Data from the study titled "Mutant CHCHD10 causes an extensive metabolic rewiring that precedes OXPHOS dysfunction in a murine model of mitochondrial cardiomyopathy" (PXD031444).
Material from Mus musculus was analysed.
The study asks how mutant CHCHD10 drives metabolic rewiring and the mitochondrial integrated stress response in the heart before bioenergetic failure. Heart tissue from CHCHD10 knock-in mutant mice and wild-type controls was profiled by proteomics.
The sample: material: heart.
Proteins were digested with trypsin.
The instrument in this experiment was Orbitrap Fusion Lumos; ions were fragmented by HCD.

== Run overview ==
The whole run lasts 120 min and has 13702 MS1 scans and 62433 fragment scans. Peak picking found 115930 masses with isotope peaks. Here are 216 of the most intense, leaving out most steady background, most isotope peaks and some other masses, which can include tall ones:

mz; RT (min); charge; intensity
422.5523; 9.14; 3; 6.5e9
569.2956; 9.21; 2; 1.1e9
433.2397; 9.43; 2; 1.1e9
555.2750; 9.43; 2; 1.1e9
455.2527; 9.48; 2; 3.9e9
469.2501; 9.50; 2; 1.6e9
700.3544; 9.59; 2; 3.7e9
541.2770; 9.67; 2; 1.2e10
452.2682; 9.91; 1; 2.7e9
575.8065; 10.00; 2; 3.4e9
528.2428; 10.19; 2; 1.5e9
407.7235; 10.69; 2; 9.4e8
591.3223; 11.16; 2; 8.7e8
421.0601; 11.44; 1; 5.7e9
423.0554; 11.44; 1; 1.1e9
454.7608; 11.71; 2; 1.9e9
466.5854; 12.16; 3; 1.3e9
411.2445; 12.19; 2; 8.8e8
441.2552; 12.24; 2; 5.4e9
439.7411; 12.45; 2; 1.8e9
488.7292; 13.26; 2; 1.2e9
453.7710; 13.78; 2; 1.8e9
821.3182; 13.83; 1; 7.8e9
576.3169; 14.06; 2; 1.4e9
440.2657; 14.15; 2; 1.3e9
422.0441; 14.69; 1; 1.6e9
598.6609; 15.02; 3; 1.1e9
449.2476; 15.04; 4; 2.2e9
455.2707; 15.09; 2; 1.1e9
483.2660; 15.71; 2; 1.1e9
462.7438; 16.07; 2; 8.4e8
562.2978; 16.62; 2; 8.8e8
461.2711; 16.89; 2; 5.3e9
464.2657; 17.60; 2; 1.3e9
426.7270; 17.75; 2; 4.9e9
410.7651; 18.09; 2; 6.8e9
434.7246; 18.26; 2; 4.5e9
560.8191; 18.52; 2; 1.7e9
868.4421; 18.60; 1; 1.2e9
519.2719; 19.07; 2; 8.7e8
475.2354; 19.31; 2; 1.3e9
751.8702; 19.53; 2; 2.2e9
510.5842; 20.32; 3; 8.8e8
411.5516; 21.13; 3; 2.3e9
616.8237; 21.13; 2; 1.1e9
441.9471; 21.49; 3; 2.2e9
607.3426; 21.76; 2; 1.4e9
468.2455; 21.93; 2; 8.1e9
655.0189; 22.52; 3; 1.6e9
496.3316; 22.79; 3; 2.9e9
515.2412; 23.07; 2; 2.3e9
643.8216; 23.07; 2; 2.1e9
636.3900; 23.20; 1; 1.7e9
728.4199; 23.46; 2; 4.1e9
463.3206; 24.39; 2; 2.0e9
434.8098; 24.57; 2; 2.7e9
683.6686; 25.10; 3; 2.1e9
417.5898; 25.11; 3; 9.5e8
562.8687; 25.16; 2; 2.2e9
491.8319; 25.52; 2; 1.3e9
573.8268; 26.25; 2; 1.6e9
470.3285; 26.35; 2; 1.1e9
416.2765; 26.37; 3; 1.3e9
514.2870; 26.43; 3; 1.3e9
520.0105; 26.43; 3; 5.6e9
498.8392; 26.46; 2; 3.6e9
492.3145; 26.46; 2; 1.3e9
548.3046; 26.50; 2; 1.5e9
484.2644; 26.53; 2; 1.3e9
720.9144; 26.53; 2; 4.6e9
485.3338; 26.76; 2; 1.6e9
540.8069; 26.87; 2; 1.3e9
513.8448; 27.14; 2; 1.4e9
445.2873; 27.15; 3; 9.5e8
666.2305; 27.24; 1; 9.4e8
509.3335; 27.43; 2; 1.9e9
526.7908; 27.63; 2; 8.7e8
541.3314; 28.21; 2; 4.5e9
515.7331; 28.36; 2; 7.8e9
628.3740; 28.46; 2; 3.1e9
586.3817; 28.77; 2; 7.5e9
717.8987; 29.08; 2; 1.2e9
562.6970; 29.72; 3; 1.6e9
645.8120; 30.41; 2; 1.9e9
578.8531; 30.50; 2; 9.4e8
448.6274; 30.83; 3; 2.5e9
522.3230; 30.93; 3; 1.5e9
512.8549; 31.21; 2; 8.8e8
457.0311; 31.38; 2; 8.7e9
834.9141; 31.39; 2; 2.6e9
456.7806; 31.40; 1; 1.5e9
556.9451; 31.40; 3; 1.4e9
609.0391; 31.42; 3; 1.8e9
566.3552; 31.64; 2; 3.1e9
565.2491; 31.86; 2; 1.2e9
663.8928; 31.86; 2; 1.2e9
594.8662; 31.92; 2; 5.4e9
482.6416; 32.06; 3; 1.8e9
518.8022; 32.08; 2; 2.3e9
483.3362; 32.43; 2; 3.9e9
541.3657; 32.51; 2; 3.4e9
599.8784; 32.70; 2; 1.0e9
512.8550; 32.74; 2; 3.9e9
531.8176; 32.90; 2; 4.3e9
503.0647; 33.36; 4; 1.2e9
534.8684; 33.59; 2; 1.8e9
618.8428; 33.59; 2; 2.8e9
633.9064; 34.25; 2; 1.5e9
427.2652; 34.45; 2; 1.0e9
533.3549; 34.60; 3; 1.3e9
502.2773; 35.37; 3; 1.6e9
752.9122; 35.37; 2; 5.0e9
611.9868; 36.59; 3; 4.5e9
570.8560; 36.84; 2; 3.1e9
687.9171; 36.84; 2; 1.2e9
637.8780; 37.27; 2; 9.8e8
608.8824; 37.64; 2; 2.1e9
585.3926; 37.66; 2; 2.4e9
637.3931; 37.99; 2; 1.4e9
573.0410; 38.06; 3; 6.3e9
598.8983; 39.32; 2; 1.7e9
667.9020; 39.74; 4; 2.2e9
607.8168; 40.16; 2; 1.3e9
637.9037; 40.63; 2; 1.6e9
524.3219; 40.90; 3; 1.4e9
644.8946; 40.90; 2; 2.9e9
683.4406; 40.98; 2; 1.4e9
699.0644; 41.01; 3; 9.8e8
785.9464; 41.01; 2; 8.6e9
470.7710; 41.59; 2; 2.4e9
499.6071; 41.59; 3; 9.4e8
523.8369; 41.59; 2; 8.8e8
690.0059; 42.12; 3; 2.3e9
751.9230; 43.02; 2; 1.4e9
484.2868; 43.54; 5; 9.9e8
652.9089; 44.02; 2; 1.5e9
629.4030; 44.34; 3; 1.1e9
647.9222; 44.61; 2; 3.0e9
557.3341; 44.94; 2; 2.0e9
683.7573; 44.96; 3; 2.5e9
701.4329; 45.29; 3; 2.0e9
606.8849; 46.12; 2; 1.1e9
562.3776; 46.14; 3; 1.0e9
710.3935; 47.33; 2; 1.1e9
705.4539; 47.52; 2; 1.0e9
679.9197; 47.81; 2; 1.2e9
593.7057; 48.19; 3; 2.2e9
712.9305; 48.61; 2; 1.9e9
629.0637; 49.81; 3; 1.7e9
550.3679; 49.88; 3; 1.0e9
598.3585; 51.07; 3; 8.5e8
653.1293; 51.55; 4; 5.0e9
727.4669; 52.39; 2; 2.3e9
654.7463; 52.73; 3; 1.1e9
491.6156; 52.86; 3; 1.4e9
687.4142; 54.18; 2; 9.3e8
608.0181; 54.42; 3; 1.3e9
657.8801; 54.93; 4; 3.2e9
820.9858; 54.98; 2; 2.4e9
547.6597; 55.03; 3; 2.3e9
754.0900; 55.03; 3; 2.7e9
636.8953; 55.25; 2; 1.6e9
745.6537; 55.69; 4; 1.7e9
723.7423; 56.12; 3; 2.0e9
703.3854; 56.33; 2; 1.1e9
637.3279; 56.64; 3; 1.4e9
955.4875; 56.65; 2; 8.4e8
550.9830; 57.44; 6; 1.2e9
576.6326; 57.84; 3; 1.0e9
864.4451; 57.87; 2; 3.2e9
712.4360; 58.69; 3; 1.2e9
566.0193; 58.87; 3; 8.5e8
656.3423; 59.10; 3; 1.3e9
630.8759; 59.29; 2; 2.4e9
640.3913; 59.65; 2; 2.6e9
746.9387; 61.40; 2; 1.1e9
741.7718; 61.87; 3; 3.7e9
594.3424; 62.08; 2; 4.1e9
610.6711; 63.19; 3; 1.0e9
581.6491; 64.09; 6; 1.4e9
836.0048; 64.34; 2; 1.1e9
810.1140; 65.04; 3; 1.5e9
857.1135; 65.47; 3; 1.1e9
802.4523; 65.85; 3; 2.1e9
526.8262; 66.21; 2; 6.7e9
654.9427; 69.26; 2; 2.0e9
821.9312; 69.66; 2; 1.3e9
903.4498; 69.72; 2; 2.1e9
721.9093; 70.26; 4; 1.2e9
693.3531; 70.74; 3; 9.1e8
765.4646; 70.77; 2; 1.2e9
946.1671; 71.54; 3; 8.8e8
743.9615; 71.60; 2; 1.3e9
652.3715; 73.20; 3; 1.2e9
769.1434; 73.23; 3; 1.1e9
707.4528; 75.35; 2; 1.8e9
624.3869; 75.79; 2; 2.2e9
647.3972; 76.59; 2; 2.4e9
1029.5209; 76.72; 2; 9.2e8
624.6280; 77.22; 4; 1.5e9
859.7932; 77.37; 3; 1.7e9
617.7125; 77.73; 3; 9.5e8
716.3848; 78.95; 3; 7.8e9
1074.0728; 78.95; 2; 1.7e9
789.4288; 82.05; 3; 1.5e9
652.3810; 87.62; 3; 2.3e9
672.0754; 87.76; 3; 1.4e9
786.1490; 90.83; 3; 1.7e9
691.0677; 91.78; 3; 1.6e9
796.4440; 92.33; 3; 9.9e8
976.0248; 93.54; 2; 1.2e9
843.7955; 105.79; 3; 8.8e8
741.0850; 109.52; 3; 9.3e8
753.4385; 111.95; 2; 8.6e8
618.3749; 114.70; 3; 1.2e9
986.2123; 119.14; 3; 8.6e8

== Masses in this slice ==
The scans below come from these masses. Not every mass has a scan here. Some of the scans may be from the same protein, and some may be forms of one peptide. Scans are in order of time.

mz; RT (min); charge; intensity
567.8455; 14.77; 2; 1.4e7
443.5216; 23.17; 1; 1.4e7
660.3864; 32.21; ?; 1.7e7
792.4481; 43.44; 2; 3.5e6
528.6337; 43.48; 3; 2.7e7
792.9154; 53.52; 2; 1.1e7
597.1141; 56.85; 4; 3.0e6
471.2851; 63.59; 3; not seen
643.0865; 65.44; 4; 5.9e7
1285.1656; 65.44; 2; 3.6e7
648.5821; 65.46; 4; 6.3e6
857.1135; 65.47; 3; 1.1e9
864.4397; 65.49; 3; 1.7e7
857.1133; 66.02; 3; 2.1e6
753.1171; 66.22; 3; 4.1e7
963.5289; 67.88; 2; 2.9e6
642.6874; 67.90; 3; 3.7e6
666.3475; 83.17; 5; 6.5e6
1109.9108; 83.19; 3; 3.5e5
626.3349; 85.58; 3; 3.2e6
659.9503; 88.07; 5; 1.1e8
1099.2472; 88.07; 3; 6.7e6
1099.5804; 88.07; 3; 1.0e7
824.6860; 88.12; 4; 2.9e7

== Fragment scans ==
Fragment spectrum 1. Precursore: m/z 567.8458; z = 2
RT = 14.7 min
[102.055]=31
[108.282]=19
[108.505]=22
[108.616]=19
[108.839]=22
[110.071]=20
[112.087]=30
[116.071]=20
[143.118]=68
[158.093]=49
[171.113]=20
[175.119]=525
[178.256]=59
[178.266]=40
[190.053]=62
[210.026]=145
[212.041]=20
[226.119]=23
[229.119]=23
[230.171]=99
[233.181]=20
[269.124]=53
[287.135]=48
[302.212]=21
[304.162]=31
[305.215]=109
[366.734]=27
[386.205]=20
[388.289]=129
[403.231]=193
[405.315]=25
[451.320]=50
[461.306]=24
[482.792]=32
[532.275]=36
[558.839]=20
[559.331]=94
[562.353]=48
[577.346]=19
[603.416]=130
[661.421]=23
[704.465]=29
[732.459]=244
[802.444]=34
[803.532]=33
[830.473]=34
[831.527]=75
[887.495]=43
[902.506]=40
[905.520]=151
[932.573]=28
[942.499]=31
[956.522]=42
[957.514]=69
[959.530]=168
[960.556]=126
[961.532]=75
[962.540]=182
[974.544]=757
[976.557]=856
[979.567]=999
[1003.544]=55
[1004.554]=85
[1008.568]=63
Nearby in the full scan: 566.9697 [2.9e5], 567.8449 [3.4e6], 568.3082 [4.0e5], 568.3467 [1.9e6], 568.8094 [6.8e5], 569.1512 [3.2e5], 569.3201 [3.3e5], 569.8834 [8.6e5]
Rank 1: GLK(tmtpro)EVER (confident)
Annotation: {"102.055": "E immonium", "112.087": "R-NH3 immonium", "143.118": "a2", "158.093": "y1-NH3", "171.113": "b2", "175.119": "y1", "287.135": "y2-NH3", "304.162": "y2", "305.215": "tag ion", "366.734": "b4²⁺", "386.205": "y3-NH3", "403.231": "y3", "482.792": "y5²⁺", "532.275": "y4", "558.839": "prec-H2O²⁺", "559.331": "prec-NH3²⁺", "603.416": "b3", "661.421": "int. K(tmtpro)EV", "704.465": "a4", "732.459": "b4", "803.532": "a5", "831.527": "b5"}

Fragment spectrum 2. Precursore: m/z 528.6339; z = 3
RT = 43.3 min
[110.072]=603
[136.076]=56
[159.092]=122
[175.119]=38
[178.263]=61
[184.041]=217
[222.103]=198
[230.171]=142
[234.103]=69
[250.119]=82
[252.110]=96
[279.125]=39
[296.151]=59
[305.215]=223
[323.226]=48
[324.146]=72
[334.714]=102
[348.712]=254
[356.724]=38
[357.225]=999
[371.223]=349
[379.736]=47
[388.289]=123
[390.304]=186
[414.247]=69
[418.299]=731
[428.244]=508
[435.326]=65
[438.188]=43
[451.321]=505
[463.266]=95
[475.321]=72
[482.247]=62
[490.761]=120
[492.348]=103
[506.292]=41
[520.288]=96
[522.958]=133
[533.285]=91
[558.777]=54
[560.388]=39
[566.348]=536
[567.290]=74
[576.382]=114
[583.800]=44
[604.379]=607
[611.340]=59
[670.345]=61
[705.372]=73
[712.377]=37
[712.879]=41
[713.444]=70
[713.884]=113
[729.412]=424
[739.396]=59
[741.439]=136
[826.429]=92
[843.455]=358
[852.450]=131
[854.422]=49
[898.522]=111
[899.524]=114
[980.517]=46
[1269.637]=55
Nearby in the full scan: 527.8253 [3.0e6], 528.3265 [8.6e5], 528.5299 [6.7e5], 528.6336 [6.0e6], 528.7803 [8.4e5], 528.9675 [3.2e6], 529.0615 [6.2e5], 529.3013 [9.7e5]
Rank 1: (tmtpro)-IWHNYDK(tmtpro) (confident)
Annotation: {"110.072": "H immonium", "136.076": "Y immonium", "159.092": "W immonium", "252.110": "int. HN", "296.151": "int. WH-CO", "305.215": "tag ion", "324.146": "int. WH", "371.223": "b3²⁺", "390.304": "a1", "418.299": "b1", "428.244": "b4²⁺", "438.188": "int. WHN", "451.321": "y1", "482.247": "y5-NH3²⁺", "490.761": "y5²⁺", "522.958": "prec-NH3³⁺", "558.777": "b6-NH3²⁺", "566.348": "y2", "567.290": "b6²⁺", "576.382": "a2", "583.800": "y6²⁺", "604.379": "b2", "713.444": "a3", "729.412": "y3", "741.439": "b3", "826.429": "y4-NH3", "843.455": "y4", "980.517": "y5"}

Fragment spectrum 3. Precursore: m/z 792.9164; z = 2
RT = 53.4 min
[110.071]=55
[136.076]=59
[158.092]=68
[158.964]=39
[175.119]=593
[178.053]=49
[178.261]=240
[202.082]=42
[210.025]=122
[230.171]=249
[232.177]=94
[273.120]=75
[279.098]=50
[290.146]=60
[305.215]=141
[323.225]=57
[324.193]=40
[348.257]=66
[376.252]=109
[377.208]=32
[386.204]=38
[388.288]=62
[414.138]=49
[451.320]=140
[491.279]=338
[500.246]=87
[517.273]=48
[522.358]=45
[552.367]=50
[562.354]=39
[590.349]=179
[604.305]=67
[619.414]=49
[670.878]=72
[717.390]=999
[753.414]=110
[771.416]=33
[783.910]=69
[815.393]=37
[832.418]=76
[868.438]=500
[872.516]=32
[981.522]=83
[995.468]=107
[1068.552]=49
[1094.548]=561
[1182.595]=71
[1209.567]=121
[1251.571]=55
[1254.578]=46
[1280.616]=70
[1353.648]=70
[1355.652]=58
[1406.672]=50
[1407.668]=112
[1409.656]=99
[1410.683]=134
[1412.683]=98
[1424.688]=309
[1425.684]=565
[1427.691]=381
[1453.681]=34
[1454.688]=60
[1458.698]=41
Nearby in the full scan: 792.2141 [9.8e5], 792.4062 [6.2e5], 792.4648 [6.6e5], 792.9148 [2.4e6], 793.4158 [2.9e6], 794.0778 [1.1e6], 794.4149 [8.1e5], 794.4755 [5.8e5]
Rank 1: (tmtpro)-ADVYDISNIDR (confident)
Annotation: {"136.076": "Y immonium", "158.092": "y1-NH3", "175.119": "y1", "202.082": "int. SN", "273.120": "y2-NH3", "279.098": "int. YD", "290.146": "y2", "305.215": "tag ion", "348.257": "a1", "376.252": "b1", "386.204": "y3-NH3", "491.279": "b2", "500.246": "y4-NH3", "517.273": "y4", "562.354": "a3", "590.349": "b3", "604.305": "y5", "717.390": "y6", "753.414": "b4", "783.910": "prec-H2O²⁺", "815.393": "y7-NH3", "832.418": "y7", "868.438": "b5", "981.522": "b6", "1068.552": "b7", "1094.548": "y9", "1182.595": "b8", "1209.567": "y10"}

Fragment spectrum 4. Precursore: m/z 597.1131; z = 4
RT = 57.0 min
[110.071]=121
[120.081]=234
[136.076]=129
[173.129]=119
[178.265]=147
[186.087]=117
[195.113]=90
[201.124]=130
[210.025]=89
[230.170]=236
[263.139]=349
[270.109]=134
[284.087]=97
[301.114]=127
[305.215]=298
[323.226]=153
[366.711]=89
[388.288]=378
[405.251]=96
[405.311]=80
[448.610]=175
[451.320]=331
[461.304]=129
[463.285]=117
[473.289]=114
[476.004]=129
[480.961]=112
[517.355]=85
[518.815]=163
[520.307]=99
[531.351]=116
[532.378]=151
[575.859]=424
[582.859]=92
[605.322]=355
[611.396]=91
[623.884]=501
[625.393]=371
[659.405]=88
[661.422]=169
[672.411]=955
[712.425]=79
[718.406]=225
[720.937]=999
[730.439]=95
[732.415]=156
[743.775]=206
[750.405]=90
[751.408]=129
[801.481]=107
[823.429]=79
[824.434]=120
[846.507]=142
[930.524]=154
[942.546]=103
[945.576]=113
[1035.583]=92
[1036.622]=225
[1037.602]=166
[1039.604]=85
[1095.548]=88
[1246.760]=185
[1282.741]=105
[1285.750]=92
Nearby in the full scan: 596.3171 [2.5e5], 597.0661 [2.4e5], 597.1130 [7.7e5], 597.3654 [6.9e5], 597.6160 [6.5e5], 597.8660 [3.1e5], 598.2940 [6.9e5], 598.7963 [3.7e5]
Rank 1: GQDIK(tmtpro)VPPPLPQFGRK(tmtpro) (confident)
Annotation: {"120.081": "F immonium", "186.087": "b2", "284.087": "b3-NH3", "301.114": "b3", "305.215": "tag ion", "405.251": "int. PPPL", "448.610": "y9³⁺", "451.320": "y1", "473.289": "b6²⁺", "480.961": "y10³⁺", "518.815": "y6²⁺", "582.859": "y15⁴⁺", "623.884": "y8²⁺", "661.422": "int. DIK(tmtpro)", "672.411": "y9²⁺", "712.425": "y10-NH3²⁺", "720.937": "y10²⁺", "846.507": "b5", "945.576": "b6", "1036.622": "y6", "1246.760": "y8"}

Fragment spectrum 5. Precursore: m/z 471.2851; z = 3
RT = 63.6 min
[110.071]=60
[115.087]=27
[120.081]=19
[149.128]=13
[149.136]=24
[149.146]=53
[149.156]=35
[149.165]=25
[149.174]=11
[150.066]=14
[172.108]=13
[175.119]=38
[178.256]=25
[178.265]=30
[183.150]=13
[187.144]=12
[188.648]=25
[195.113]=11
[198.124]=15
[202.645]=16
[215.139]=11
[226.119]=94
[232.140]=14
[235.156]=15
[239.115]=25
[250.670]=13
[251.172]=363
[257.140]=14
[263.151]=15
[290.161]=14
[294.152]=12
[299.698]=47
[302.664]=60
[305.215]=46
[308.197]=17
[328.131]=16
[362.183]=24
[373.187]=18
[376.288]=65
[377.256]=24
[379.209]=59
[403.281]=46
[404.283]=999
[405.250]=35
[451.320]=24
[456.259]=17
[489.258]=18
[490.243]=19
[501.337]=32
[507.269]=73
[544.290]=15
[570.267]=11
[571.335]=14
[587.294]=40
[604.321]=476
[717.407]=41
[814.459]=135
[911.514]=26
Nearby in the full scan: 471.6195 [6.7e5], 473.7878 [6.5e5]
Rank 1: (tmtpro)-VPPPLPQFGR (confident)
Annotation: {"120.081": "F immonium", "175.119": "y1", "195.113": "int. PP", "198.124": "int. PQ-CO", "226.119": "int. PQ", "232.140": "y2", "294.152": "y5-NH3²⁺", "302.664": "y5²⁺", "305.215": "tag ion", "308.197": "int. PPL", "362.183": "y3-NH3", "373.187": "int. PQF", "376.288": "a1", "379.209": "y3", "404.283": "b1", "405.250": "int. PPPL", "456.259": "y8²⁺", "489.258": "y4-H2O", "490.243": "y4-NH3", "501.337": "b2", "507.269": "y4", "587.294": "y5-NH3", "604.321": "y5", "717.407": "y6", "814.459": "y7", "911.514": "y8"}

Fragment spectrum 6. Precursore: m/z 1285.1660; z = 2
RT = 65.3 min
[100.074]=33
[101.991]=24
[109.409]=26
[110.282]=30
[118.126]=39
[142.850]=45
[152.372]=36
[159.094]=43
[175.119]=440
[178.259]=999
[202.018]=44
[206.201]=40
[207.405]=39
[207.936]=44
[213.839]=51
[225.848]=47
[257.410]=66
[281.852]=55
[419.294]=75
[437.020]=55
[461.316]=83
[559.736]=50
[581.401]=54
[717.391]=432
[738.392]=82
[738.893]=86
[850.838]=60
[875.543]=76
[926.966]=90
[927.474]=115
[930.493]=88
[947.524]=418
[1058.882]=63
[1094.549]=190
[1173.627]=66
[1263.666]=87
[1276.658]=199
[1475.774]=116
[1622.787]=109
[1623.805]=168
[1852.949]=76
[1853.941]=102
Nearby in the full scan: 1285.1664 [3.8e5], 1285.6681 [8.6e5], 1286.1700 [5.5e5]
Compared with scan 3, this peptide measures about 984.50 Da heavier. The peaks in common include scan 3's y1, y6 and y9. Moved by the same mass: scan 3's b2 to 1475.774 (b13 here), b5 to 1852.949 (b16 here).
Rank 1: (tmtpro)-RGTGGVDTAAVADVYDISNIDR (possible)
Annotation: {"175.119": "y1", "461.316": "b1", "717.391": "y6", "738.392": "b13²⁺", "738.893": "b13²⁺ 13C", "926.966": "b16²⁺", "927.474": "b16²⁺ 13C", "930.493": "b7-NH3", "947.524": "b7", "1094.549": "y9", "1173.627": "b10-NH3", "1276.658": "prec-NH3²⁺", "1475.774": "b13", "1622.787": "y15", "1852.949": "b16", "1853.941": "b16 13C"}

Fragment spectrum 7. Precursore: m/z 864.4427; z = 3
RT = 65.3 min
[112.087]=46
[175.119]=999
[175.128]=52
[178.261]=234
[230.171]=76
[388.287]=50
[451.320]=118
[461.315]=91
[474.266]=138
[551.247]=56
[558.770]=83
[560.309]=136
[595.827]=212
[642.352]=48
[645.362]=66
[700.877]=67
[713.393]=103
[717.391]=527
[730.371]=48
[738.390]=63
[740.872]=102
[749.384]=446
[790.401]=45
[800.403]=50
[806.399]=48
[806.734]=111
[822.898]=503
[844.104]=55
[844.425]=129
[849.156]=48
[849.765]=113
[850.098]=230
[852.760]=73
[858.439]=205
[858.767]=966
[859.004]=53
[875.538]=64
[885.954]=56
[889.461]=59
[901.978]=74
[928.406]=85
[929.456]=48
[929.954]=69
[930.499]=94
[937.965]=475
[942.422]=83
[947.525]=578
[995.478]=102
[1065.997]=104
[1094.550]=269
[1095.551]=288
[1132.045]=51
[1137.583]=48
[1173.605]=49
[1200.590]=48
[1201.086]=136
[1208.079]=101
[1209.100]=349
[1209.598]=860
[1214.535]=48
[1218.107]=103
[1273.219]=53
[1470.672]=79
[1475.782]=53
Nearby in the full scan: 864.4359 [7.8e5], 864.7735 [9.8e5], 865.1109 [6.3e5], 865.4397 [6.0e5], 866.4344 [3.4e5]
Rank 1: (tmtpro)-RGTGGVDTAAVADVYDISNIDR, carrying a sodium ion in place of a proton (+21.982 Da) at an undetermined site (possible)
Annotation: {"112.087": "R-NH3 immonium", "175.119": "y1", "461.315": "b1", "474.266": "b7²⁺", "560.309": "b9²⁺", "595.827": "b10²⁺", "645.362": "b11²⁺", "717.391": "y6", "740.872": "b13-NH3²⁺", "749.384": "b13²⁺", "790.401": "b14-NH3²⁺", "822.898": "y15²⁺", "858.439": "prec-H2O³⁺", "858.767": "prec-NH3³⁺", "929.456": "b16-NH3²⁺", "929.954": "b16-NH3²⁺ 13C", "930.499": "b7-NH3", "937.965": "b16²⁺", "947.525": "b7", "995.478": "y8", "1065.997": "y21²⁺", "1094.550": "y9", "1095.551": "y9 13C", "1200.590": "b21-NH3²⁺", "1201.086": "b21-NH3²⁺ 13C", "1209.100": "b21²⁺", "1209.598": "b21²⁺ 13C", "1214.535": "y10-NH3"}

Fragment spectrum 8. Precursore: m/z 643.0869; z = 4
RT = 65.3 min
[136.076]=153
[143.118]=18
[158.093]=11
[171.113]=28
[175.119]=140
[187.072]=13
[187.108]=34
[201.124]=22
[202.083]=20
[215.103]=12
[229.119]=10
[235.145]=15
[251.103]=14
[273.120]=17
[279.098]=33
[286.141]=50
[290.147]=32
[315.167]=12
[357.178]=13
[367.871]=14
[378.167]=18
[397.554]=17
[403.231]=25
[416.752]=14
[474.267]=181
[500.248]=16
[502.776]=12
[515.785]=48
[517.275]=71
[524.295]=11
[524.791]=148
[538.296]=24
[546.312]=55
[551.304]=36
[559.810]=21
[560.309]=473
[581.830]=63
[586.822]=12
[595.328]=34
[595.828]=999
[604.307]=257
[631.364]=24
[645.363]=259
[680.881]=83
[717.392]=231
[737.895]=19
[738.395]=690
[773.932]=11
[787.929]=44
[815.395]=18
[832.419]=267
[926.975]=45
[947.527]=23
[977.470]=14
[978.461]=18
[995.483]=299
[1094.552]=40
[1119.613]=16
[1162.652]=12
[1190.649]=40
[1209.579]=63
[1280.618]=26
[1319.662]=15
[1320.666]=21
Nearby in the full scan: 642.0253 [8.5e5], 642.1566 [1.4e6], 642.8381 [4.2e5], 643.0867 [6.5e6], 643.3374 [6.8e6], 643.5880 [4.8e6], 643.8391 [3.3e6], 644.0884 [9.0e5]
Relative to scan 3, this peptide measures about 984.50 Da heavier. Recurring here: that scan's y1, y2, y4, y5, y6, y7, y9 and y10.
Rank 1: (tmtpro)-RGTGGVDTAAVADVYDISNIDR (confident)
Annotation: {"136.076": "Y immonium", "143.118": "int. AV-CO", "158.093": "y1-NH3", "171.113": "int. AV", "175.119": "y1", "187.072": "int. AD", "187.108": "int. VD-CO", "201.124": "int. IS", "202.083": "int. SN", "215.103": "int. VD", "229.119": "int. DI", "251.103": "int. YD-CO", "273.120": "y2-NH3", "279.098": "int. YD", "286.141": "int. VAD", "290.147": "y2", "315.167": "int. ISN", "357.178": "int. AVAD", "378.167": "int. DVY", "403.231": "y3", "416.752": "b6²⁺", "474.267": "b7²⁺", "500.248": "y4-NH3", "515.785": "b8-H2O²⁺", "517.275": "y4", "524.791": "b8²⁺", "551.304": "b9-H2O²⁺", "560.309": "b9²⁺", "586.822": "b10-H2O²⁺", "595.828": "b10²⁺", "604.307": "y5", "645.363": "b11²⁺", "680.881": "b12²⁺", "717.392": "y6", "738.395": "b13²⁺", "787.929": "b14²⁺", "815.395": "y7-NH3", "832.419": "y7", "926.975": "b16²⁺", "947.527": "b7", "977.470": "y8-H2O", "978.461": "y8-NH3", "995.483": "y8", "1094.552": "y9", "1119.613": "b9", "1162.652": "a10", "1190.649": "b10", "1209.579": "y10", "1280.618": "y11"}

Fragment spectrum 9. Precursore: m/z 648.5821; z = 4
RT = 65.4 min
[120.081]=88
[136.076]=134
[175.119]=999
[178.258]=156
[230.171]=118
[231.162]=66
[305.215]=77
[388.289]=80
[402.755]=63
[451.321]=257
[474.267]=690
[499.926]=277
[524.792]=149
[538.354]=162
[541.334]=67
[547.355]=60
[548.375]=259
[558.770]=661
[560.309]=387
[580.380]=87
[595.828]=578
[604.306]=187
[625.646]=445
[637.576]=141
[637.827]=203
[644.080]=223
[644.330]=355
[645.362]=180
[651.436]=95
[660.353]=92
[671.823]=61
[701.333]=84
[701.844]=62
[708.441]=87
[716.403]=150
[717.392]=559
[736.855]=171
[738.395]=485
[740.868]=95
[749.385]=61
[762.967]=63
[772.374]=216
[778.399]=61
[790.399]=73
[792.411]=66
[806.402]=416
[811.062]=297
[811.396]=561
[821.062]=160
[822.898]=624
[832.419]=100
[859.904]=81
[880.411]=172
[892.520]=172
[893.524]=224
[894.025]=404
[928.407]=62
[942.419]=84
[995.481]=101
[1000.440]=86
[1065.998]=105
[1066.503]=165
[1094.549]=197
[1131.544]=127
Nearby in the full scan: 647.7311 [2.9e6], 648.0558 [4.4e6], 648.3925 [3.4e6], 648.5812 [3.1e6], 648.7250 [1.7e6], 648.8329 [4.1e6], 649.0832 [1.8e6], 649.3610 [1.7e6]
Compared with scan 8, the neutral mass is about 21.98 Da heavier. Recurring here: that scan's b10²⁺, b11²⁺, y1, y5, y6, y7, y8 and y9. Shifted by that mass, divided by the ion's charge: that scan's b13²⁺ to 749.385.
Rank 1: (tmtpro)-RGTGGVDTAAVADVYDISNIDR plus a sodium ion in place of a proton (+21.982 Da), site not determined (probable)
Annotation: {"136.076": "Y immonium", "175.119": "y1", "231.162": "b1²⁺", "305.215": "tag ion", "474.267": "b7²⁺", "524.792": "b8²⁺", "560.309": "b9²⁺", "595.828": "b10²⁺", "604.306": "y5", "644.080": "prec-H2O⁴⁺", "644.330": "prec-NH3⁴⁺", "645.362": "b11²⁺", "701.333": "y12²⁺", "716.403": "b5-NH3", "717.392": "y6", "736.855": "y13²⁺", "740.868": "b13-NH3²⁺", "749.385": "b13²⁺", "772.374": "y14²⁺", "790.399": "b14-NH3²⁺", "822.898": "y15²⁺", "832.419": "y7", "880.411": "y16²⁺", "995.481": "y8", "1065.998": "y21²⁺", "1066.503": "y21²⁺ 13C", "1094.549": "y9"}

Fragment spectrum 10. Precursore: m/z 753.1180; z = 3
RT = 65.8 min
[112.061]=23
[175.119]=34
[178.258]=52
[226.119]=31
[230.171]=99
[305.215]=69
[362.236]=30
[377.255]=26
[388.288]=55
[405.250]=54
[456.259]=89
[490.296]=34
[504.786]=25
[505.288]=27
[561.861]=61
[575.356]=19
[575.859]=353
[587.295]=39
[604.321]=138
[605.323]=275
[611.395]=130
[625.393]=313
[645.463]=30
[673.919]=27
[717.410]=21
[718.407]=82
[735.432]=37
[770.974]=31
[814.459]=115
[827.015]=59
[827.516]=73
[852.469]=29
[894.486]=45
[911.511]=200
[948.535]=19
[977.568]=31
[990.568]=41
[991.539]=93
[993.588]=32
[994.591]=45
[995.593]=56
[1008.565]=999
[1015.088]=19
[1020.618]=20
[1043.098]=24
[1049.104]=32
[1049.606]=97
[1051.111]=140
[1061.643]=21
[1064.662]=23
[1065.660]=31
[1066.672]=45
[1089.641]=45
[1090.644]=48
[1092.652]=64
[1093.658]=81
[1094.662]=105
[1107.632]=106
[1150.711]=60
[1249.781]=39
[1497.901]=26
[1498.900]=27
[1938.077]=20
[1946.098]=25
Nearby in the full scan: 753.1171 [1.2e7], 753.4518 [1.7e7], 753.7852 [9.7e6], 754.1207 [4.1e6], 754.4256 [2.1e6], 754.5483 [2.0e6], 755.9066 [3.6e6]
Relative to scan 5, the neutral mass is about 845.50 Da heavier. Recurring here: that scan's y1, y5, y6, y7, y8 and y8²⁺. Moved by the same mass: scan 5's b1 to 1249.781 (b6 here).
Rank 1: (tmtpro)-GQDIK(tmtpro)VPPPLPQFGR (confident)
Annotation: {"175.119": "y1", "226.119": "int. PQ", "305.215": "tag ion", "362.236": "b1", "405.250": "int. PPPL", "456.259": "y8²⁺", "490.296": "b2", "504.786": "y9²⁺", "505.288": "y9²⁺ 13C", "575.859": "b5²⁺", "587.295": "y5-NH3", "604.321": "y5", "605.323": "b3", "625.393": "b6²⁺", "645.463": "int. IK(tmtpro)V", "673.919": "b7²⁺", "717.410": "y6", "718.407": "b4", "770.974": "b9²⁺", "814.459": "y7", "827.015": "y12²⁺", "827.516": "b10²⁺", "894.486": "y8-NH3", "911.511": "y8", "991.539": "y9-NH3", "1008.565": "y9", "1107.632": "y10", "1150.711": "b5", "1249.781": "b6"}

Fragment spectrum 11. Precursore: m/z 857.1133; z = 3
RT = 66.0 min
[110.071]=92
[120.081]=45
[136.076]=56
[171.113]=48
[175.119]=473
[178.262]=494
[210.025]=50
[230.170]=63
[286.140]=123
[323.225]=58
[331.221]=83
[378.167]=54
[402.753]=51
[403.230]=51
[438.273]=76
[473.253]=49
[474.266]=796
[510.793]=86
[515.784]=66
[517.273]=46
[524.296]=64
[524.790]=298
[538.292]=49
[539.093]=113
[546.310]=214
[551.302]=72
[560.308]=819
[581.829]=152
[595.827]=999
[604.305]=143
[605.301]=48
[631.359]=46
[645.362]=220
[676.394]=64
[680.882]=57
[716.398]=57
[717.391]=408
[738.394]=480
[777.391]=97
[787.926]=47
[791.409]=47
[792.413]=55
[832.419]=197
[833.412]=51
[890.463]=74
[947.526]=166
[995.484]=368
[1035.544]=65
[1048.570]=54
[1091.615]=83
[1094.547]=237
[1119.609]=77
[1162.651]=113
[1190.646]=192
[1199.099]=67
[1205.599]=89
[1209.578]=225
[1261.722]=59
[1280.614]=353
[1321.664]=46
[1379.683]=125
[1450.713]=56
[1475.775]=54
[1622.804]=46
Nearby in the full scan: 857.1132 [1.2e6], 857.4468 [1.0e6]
Same neutral mass as scan 8, in a different charge state. The peaks in common include scan 8's y4, y5, y6, y7, y8, y9, y10 and y11.
Rank 1: (tmtpro)-RGTGGVDTAAVADVYDISNIDR (confident)
Annotation: {"136.076": "Y immonium", "171.113": "int. AV", "175.119": "y1", "286.140": "int. VAD", "378.167": "int. DVY", "403.230": "y3", "474.266": "b7²⁺", "515.784": "b8-H2O²⁺", "517.273": "y4", "524.790": "b8²⁺", "551.302": "b9-H2O²⁺", "560.308": "b9²⁺", "595.827": "b10²⁺", "604.305": "y5", "645.362": "b11²⁺", "680.882": "b12²⁺", "716.398": "b5-NH3", "717.391": "y6", "738.394": "b13²⁺", "787.926": "b14²⁺", "832.419": "y7", "947.526": "b7", "995.484": "y8", "1048.570": "b8", "1091.615": "a9", "1094.547": "y9", "1119.609": "b9", "1162.651": "a10", "1190.646": "b10", "1209.578": "y10", "1280.614": "y11", "1379.683": "y12", "1450.713": "y13", "1475.775": "b13", "1622.804": "y15"}

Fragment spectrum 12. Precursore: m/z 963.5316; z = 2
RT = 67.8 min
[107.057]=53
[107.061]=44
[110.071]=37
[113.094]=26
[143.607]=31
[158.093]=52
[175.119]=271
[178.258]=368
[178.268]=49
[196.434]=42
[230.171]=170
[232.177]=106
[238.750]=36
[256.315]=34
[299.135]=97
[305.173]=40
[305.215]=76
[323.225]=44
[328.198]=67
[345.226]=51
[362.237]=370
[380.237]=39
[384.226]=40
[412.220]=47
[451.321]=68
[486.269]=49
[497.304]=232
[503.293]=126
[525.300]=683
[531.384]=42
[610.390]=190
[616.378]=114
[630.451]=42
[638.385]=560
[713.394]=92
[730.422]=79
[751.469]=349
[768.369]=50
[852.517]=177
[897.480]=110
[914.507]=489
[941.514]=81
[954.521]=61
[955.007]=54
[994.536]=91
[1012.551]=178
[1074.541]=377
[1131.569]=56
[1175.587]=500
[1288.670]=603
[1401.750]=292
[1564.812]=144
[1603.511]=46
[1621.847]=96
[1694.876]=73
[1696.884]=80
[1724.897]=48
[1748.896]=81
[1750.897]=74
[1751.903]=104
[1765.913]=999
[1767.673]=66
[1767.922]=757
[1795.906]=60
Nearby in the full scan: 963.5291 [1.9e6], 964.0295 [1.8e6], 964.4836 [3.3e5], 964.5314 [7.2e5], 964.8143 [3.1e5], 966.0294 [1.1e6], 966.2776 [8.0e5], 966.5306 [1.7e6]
Rank 1: (tmtpro)-GYILTC(cam)PSNLGTGLR (confident)
Annotation: {"158.093": "y1-NH3", "175.119": "y1", "299.135": "int. PSN", "305.215": "tag ion", "328.198": "y3-NH3", "345.226": "y3", "362.237": "b1", "412.220": "int. PSNL", "486.269": "y5-NH3", "497.304": "a2", "503.293": "y5", "525.300": "b2", "610.390": "a3", "616.378": "y6", "638.385": "b3", "713.394": "y7-NH3", "730.422": "y7", "751.469": "b4", "852.517": "b5", "897.480": "y9-NH3", "914.507": "y9", "954.521": "prec-H2O²⁺", "955.007": "prec-NH3²⁺", "994.536": "b6-H2O", "1012.551": "b6", "1074.541": "y10", "1175.587": "y11", "1288.670": "y12", "1401.750": "y13", "1564.812": "y14"}

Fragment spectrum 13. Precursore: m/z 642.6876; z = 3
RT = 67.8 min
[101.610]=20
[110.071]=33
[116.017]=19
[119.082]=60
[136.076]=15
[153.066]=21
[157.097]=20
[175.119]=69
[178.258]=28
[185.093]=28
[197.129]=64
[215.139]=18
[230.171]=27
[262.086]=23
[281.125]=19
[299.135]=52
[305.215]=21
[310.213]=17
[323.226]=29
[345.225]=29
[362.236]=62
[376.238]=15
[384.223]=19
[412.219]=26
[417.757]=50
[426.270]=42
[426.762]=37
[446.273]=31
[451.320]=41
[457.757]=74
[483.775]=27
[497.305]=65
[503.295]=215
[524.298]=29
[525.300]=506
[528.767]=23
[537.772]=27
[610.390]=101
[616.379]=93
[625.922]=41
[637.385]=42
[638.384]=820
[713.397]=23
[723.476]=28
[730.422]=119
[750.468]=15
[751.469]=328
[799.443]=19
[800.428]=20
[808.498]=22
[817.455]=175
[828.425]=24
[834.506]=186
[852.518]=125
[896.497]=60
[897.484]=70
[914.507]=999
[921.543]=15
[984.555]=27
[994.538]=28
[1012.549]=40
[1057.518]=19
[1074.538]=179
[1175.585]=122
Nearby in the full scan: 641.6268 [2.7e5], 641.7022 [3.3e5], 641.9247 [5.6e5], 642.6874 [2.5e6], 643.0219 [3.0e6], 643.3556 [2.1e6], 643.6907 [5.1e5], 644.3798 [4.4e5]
Same neutral mass as scan 12, in a different charge state and at about the same time. Shared peaks include scan 12's y1, y3, y5, y6, y7, y9, y10 and y11.
Rank 1: (tmtpro)-GYILTC(cam)PSNLGTGLR (confident)
Annotation: {"136.076": "Y immonium", "157.097": "int. PS-CO", "175.119": "y1", "185.093": "int. PS", "197.129": "int. LT-H2O", "215.139": "int. LT", "262.086": "int. TC(cam)", "281.125": "int. PSN-H2O", "299.135": "int. PSN", "305.215": "tag ion", "345.225": "y3", "362.236": "b1", "412.219": "int. PSNL", "446.273": "y4", "457.757": "y9²⁺", "497.305": "a2", "503.295": "y5", "525.300": "b2", "528.767": "y10-H2O²⁺", "537.772": "y10²⁺", "610.390": "a3", "616.379": "y6", "638.384": "b3", "713.397": "y7-NH3", "723.476": "a4", "730.422": "y7", "751.469": "b4", "799.443": "y8-H2O", "800.428": "y8-NH3", "817.455": "y8", "834.506": "b5-H2O", "852.518": "b5", "896.497": "y9-H2O", "897.484": "y9-NH3", "914.507": "y9", "984.555": "a6", "994.538": "b6-H2O", "1012.549": "b6", "1057.518": "y10-NH3", "1074.538": "y10", "1175.585": "y11"}

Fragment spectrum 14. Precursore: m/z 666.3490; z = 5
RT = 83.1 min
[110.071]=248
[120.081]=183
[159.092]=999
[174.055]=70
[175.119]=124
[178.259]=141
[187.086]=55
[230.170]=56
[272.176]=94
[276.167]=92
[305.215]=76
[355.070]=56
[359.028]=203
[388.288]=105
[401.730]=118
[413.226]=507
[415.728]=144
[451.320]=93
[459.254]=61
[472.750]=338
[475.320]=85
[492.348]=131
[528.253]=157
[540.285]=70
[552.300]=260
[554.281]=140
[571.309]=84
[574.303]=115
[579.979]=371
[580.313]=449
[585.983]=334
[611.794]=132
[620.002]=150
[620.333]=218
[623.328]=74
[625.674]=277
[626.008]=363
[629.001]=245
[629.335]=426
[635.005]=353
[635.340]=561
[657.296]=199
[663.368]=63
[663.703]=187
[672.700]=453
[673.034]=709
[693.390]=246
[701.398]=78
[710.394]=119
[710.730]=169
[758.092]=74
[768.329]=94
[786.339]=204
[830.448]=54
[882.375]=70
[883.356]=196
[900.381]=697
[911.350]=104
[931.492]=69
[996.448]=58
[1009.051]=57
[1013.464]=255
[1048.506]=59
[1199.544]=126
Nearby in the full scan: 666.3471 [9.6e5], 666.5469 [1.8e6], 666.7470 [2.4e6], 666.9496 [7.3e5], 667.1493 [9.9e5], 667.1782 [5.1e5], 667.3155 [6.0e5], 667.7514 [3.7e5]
Rank 1: (tmtpro)-GIW(diox)HNYDK(tmtpro)TFLIWINEEDHTR (probable)
Annotation: {"110.071": "H immonium", "120.081": "F immonium", "159.092": "W immonium", "175.119": "y1", "276.167": "y2", "305.215": "tag ion", "413.226": "y3", "415.728": "b4²⁺", "472.750": "b5²⁺", "475.320": "b2", "528.253": "y4", "552.300": "b8³⁺", "554.281": "b6²⁺", "585.983": "b9³⁺", "611.794": "b7²⁺", "635.005": "b10³⁺", "635.340": "b10³⁺ 13C", "657.296": "y5", "672.700": "b11³⁺", "673.034": "b11³⁺ 13C", "693.390": "b3", "710.394": "b12³⁺", "710.730": "b12³⁺ 13C", "768.329": "y6-H2O", "786.339": "y6", "830.448": "b4", "882.375": "y7-H2O", "883.356": "y7-NH3", "900.381": "y7", "996.448": "y8-NH3", "1013.464": "y8", "1199.544": "y9"}

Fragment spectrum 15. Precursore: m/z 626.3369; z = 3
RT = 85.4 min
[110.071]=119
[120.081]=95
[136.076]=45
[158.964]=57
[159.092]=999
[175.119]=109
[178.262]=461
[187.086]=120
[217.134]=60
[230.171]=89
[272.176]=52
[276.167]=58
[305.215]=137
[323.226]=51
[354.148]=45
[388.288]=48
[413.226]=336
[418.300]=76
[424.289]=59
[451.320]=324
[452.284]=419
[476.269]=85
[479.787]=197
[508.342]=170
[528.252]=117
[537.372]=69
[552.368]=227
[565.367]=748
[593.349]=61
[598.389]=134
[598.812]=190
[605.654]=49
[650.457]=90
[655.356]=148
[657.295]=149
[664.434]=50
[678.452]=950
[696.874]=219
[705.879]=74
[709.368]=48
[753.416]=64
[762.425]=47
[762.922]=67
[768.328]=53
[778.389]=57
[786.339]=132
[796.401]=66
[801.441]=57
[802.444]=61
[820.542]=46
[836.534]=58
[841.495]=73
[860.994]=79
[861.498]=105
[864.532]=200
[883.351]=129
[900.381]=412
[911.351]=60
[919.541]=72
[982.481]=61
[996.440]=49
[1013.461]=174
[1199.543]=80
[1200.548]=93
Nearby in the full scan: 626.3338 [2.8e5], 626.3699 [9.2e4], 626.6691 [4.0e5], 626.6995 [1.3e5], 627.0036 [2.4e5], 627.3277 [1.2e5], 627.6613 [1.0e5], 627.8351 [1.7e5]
Relative to scan 14, this peptide measures about 1450.72 Da lighter. The peaks in common include scan 14's y2, y3, y4, y5, y6, y7, y8 and y9.
Rank 1: (tmtpro)-FLIWINEEDHTR (confident)
Annotation: {"110.071": "H immonium", "120.081": "F immonium", "159.092": "W immonium", "175.119": "y1", "276.167": "y2", "305.215": "tag ion", "413.226": "y3", "424.289": "a1", "452.284": "b1", "528.252": "y4", "537.372": "a2", "565.367": "b2", "650.457": "a3", "657.295": "y5", "678.452": "b3", "768.328": "y6-H2O", "786.339": "y6", "836.534": "a4", "864.532": "b4", "883.351": "y7-NH3", "900.381": "y7", "996.440": "y8-NH3", "1013.461": "y8", "1199.543": "y9", "1200.548": "y9 13C"}

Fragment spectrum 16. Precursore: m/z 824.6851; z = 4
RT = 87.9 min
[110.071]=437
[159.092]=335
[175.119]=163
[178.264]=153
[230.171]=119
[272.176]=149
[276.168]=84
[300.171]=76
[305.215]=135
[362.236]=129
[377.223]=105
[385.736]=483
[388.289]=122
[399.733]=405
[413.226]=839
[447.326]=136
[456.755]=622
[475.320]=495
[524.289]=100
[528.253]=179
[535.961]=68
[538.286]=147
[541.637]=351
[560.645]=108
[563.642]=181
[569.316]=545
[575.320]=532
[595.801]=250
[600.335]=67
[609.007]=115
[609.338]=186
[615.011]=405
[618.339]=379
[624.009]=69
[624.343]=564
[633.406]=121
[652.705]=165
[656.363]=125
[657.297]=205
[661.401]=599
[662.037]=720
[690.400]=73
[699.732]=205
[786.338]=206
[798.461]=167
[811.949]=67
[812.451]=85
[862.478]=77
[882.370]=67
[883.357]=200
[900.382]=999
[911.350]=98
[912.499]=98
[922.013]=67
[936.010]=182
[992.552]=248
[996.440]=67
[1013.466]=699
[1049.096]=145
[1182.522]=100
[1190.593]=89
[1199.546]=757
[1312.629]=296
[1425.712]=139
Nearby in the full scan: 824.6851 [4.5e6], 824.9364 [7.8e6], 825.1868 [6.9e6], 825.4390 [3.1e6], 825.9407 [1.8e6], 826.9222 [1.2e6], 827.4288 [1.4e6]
Against scan 14, this peptide measures about 32.00 Da lighter. The peaks in common include scan 14's y2, y3, y4, y5, y6, y7, y8 and y9. Moved by the same mass, divided by the ion's charge: scan 14's b3 to 661.401, b4 to 798.461, b4²⁺ to 399.733, b5²⁺ to 456.755, b6²⁺ to 538.286.
Rank 1: (tmtpro)-GIWHNYDK(tmtpro)TFLIWINEEDHTR (confident)
Annotation: {"110.071": "H immonium", "159.092": "W immonium", "175.119": "y1", "272.176": "int. IW-CO", "276.168": "y2", "300.171": "int. IW", "305.215": "tag ion", "362.236": "b1", "399.733": "b4²⁺", "413.226": "y3", "447.326": "a2", "456.755": "b5²⁺", "475.320": "b2", "528.253": "y4", "538.286": "b6²⁺", "541.637": "b8³⁺", "575.320": "b9³⁺", "595.801": "b7²⁺", "624.343": "b10³⁺", "633.406": "a3", "657.297": "y5", "661.401": "b3", "662.037": "b11³⁺", "699.732": "b12³⁺", "786.338": "y6", "798.461": "b4", "811.949": "b8²⁺", "812.451": "int. YDK(tmtpro)T", "862.478": "b9²⁺", "882.370": "y7-H2O", "883.357": "y7-NH3", "900.382": "y7", "912.499": "b5", "936.010": "b10²⁺", "992.552": "b11²⁺", "996.440": "y8-NH3", "1013.466": "y8", "1049.096": "b12²⁺", "1182.522": "y9-NH3", "1190.593": "b7", "1199.546": "y9", "1312.629": "y10", "1425.712": "y11"}

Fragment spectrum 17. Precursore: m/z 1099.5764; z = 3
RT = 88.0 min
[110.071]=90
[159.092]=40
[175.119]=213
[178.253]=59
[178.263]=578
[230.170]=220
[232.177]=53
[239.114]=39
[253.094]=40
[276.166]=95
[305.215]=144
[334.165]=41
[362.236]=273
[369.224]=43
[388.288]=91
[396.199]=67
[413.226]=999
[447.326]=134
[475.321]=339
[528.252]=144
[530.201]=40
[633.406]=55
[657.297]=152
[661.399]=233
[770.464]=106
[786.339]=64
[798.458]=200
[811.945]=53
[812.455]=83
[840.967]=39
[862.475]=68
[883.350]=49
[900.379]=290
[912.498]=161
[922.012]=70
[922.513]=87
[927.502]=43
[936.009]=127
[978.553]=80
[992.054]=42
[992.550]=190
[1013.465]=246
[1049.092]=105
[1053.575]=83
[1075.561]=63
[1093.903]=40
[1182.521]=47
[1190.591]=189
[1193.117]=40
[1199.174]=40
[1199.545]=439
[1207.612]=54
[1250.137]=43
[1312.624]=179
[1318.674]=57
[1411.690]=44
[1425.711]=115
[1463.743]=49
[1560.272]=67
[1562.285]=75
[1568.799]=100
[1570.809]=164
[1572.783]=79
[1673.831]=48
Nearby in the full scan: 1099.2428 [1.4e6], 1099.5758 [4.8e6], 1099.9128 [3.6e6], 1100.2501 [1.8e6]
Rank 1: (tmtpro)-GIWHNYDK(tmtpro)TFLIWINEEDHTR selected as M+1 (confident)
Annotation: {"110.071": "H immonium", "159.092": "W immonium", "175.119": "y1", "239.114": "int. HT", "253.094": "int. DH", "276.166": "y2", "305.215": "tag ion", "362.236": "b1", "396.199": "y3-NH3", "413.226": "y3", "447.326": "a2", "475.321": "b2", "528.252": "y4", "530.201": "int. HNYD", "633.406": "a3", "657.297": "y5", "661.399": "b3", "770.464": "a4", "786.339": "y6", "798.458": "b4", "811.945": "b8²⁺", "862.475": "b9²⁺", "883.350": "y7-NH3", "900.379": "y7", "912.498": "b5", "927.502": "b10-NH3²⁺", "936.009": "b10²⁺", "992.550": "b11²⁺", "1013.465": "y8", "1049.092": "b12²⁺", "1053.575": "y14²⁺", "1075.561": "b6", "1182.521": "y9-NH3", "1190.591": "b7", "1199.545": "y9", "1312.624": "y10", "1425.711": "y11", "1572.783": "y12", "1673.831": "y13"}

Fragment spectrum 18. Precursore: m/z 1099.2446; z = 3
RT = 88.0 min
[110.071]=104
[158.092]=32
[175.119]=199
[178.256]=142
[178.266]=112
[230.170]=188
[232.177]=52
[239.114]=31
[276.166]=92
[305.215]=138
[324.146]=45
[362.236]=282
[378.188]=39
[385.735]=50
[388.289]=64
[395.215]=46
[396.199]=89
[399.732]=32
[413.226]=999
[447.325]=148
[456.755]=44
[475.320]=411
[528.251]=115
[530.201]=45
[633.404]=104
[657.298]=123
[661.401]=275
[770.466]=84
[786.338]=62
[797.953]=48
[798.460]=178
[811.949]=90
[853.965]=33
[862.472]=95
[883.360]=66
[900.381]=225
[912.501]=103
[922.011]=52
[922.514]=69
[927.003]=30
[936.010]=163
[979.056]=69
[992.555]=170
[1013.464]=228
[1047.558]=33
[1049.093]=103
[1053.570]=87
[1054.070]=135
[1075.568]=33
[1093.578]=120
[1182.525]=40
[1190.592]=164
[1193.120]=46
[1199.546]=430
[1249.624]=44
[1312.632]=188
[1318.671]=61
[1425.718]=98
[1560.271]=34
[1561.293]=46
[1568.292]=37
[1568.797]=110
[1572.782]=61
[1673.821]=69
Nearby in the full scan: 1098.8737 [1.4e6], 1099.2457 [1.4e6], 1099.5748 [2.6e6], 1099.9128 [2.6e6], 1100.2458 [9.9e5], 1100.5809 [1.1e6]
The same neutral mass as scan 16, at another charge and at about the same time. Shared peaks include scan 16's y4, y5, y6, y7, y8, y9, y10 and y11.
Rank 1: (tmtpro)-GIWHNYDK(tmtpro)TFLIWINEEDHTR (confident)
Annotation: {"110.071": "H immonium", "158.092": "y1-NH3", "175.119": "y1", "239.114": "int. HT", "276.166": "y2", "305.215": "tag ion", "324.146": "int. WH", "362.236": "b1", "395.215": "y3-H2O", "396.199": "y3-NH3", "399.732": "b4²⁺", "413.226": "y3", "447.325": "a2", "456.755": "b5²⁺", "475.320": "b2", "528.251": "y4", "530.201": "int. HNYD", "633.404": "a3", "657.298": "y5", "661.401": "b3", "770.466": "a4", "786.338": "y6", "798.460": "b4", "811.949": "b8²⁺", "853.965": "b9-NH3²⁺", "862.472": "b9²⁺", "883.360": "y7-NH3", "900.381": "y7", "912.501": "b5", "927.003": "b10-H2O²⁺", "936.010": "b10²⁺", "992.555": "b11²⁺", "1013.464": "y8", "1049.093": "b12²⁺", "1053.570": "y14²⁺", "1054.070": "y14²⁺ 13C", "1075.568": "b6", "1093.578": "prec-NH3³⁺", "1182.525": "y9-NH3", "1190.592": "b7", "1199.546": "y9", "1249.624": "y17²⁺", "1312.632": "y10", "1425.718": "y11", "1561.293": "b20²⁺", "1572.782": "y12", "1673.821": "y13"}

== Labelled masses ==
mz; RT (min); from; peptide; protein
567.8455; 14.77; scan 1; GLK(tmtpro)EVER; Ckmt2
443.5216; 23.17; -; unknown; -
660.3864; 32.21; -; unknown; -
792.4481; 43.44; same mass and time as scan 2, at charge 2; (tmtpro)-IWHNYDK(tmtpro); Ckmt2
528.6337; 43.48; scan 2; (tmtpro)-IWHNYDK(tmtpro); Ckmt2
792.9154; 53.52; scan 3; (tmtpro)-ADVYDISNIDR; Ckmt2
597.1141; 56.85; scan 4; GQDIK(tmtpro)VPPPLPQFGRK(tmtpro); Ckmt2
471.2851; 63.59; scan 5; (tmtpro)-VPPPLPQFGR; Ckmt2
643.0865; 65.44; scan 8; (tmtpro)-RGTGGVDTAAVADVYDISNIDR; Ckmt2
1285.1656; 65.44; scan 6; (tmtpro)-RGTGGVDTAAVADVYDISNIDR (uncertain); Ckmt2, if the peptide is right
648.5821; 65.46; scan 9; (tmtpro)-RGTGGVDTAAVADVYDISNIDR + a sodium ion in place of a proton (+21.982 Da) (site open); Ckmt2
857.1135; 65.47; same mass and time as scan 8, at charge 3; (tmtpro)-RGTGGVDTAAVADVYDISNIDR; Ckmt2
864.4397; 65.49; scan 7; (tmtpro)-RGTGGVDTAAVADVYDISNIDR, carrying a sodium ion in place of a proton (+21.982 Da) at an undetermined site (only a guess); Ckmt2, if the peptide is right
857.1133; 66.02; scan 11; (tmtpro)-RGTGGVDTAAVADVYDISNIDR; Ckmt2
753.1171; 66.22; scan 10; (tmtpro)-GQDIK(tmtpro)VPPPLPQFGR; Ckmt2
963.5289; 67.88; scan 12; (tmtpro)-GYILTC(cam)PSNLGTGLR; Ckmt2 (or a close relative)
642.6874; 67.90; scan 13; (tmtpro)-GYILTC(cam)PSNLGTGLR; Ckmt2 (or a close relative)
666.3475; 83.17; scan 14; (tmtpro)-GIW(diox)HNYDK(tmtpro)TFLIWINEEDHTR; Ckmt2
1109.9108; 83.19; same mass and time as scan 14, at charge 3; (tmtpro)-GIW(diox)HNYDK(tmtpro)TFLIWINEEDHTR; Ckmt2
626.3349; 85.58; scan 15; (tmtpro)-FLIWINEEDHTR; Ckmt2
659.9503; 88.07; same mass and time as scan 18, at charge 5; (tmtpro)-GIWHNYDK(tmtpro)TFLIWINEEDHTR; Ckmt2
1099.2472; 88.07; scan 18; (tmtpro)-GIWHNYDK(tmtpro)TFLIWINEEDHTR; Ckmt2
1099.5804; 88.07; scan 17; (tmtpro)-GIWHNYDK(tmtpro)TFLIWINEEDHTR selected as M+1; Ckmt2
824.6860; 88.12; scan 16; (tmtpro)-GIWHNYDK(tmtpro)TFLIWINEEDHTR; Ckmt2

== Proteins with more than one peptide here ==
- Scans 1, 2, 3, 4, 5, 8, 9, 10, 11, 12, 13, 14, 15, 16, 17 and 18: 10 peptides of Creatine kinase S-type, mitochondrial (Ckmt2, Q6P8J7). These scans cover residues 250-270, 290-296, 312-326, 354-375 and 404-419 of its 419 residues. 1 of the peptides could also come from a close relative. Scans 6 and 7 may belong here too.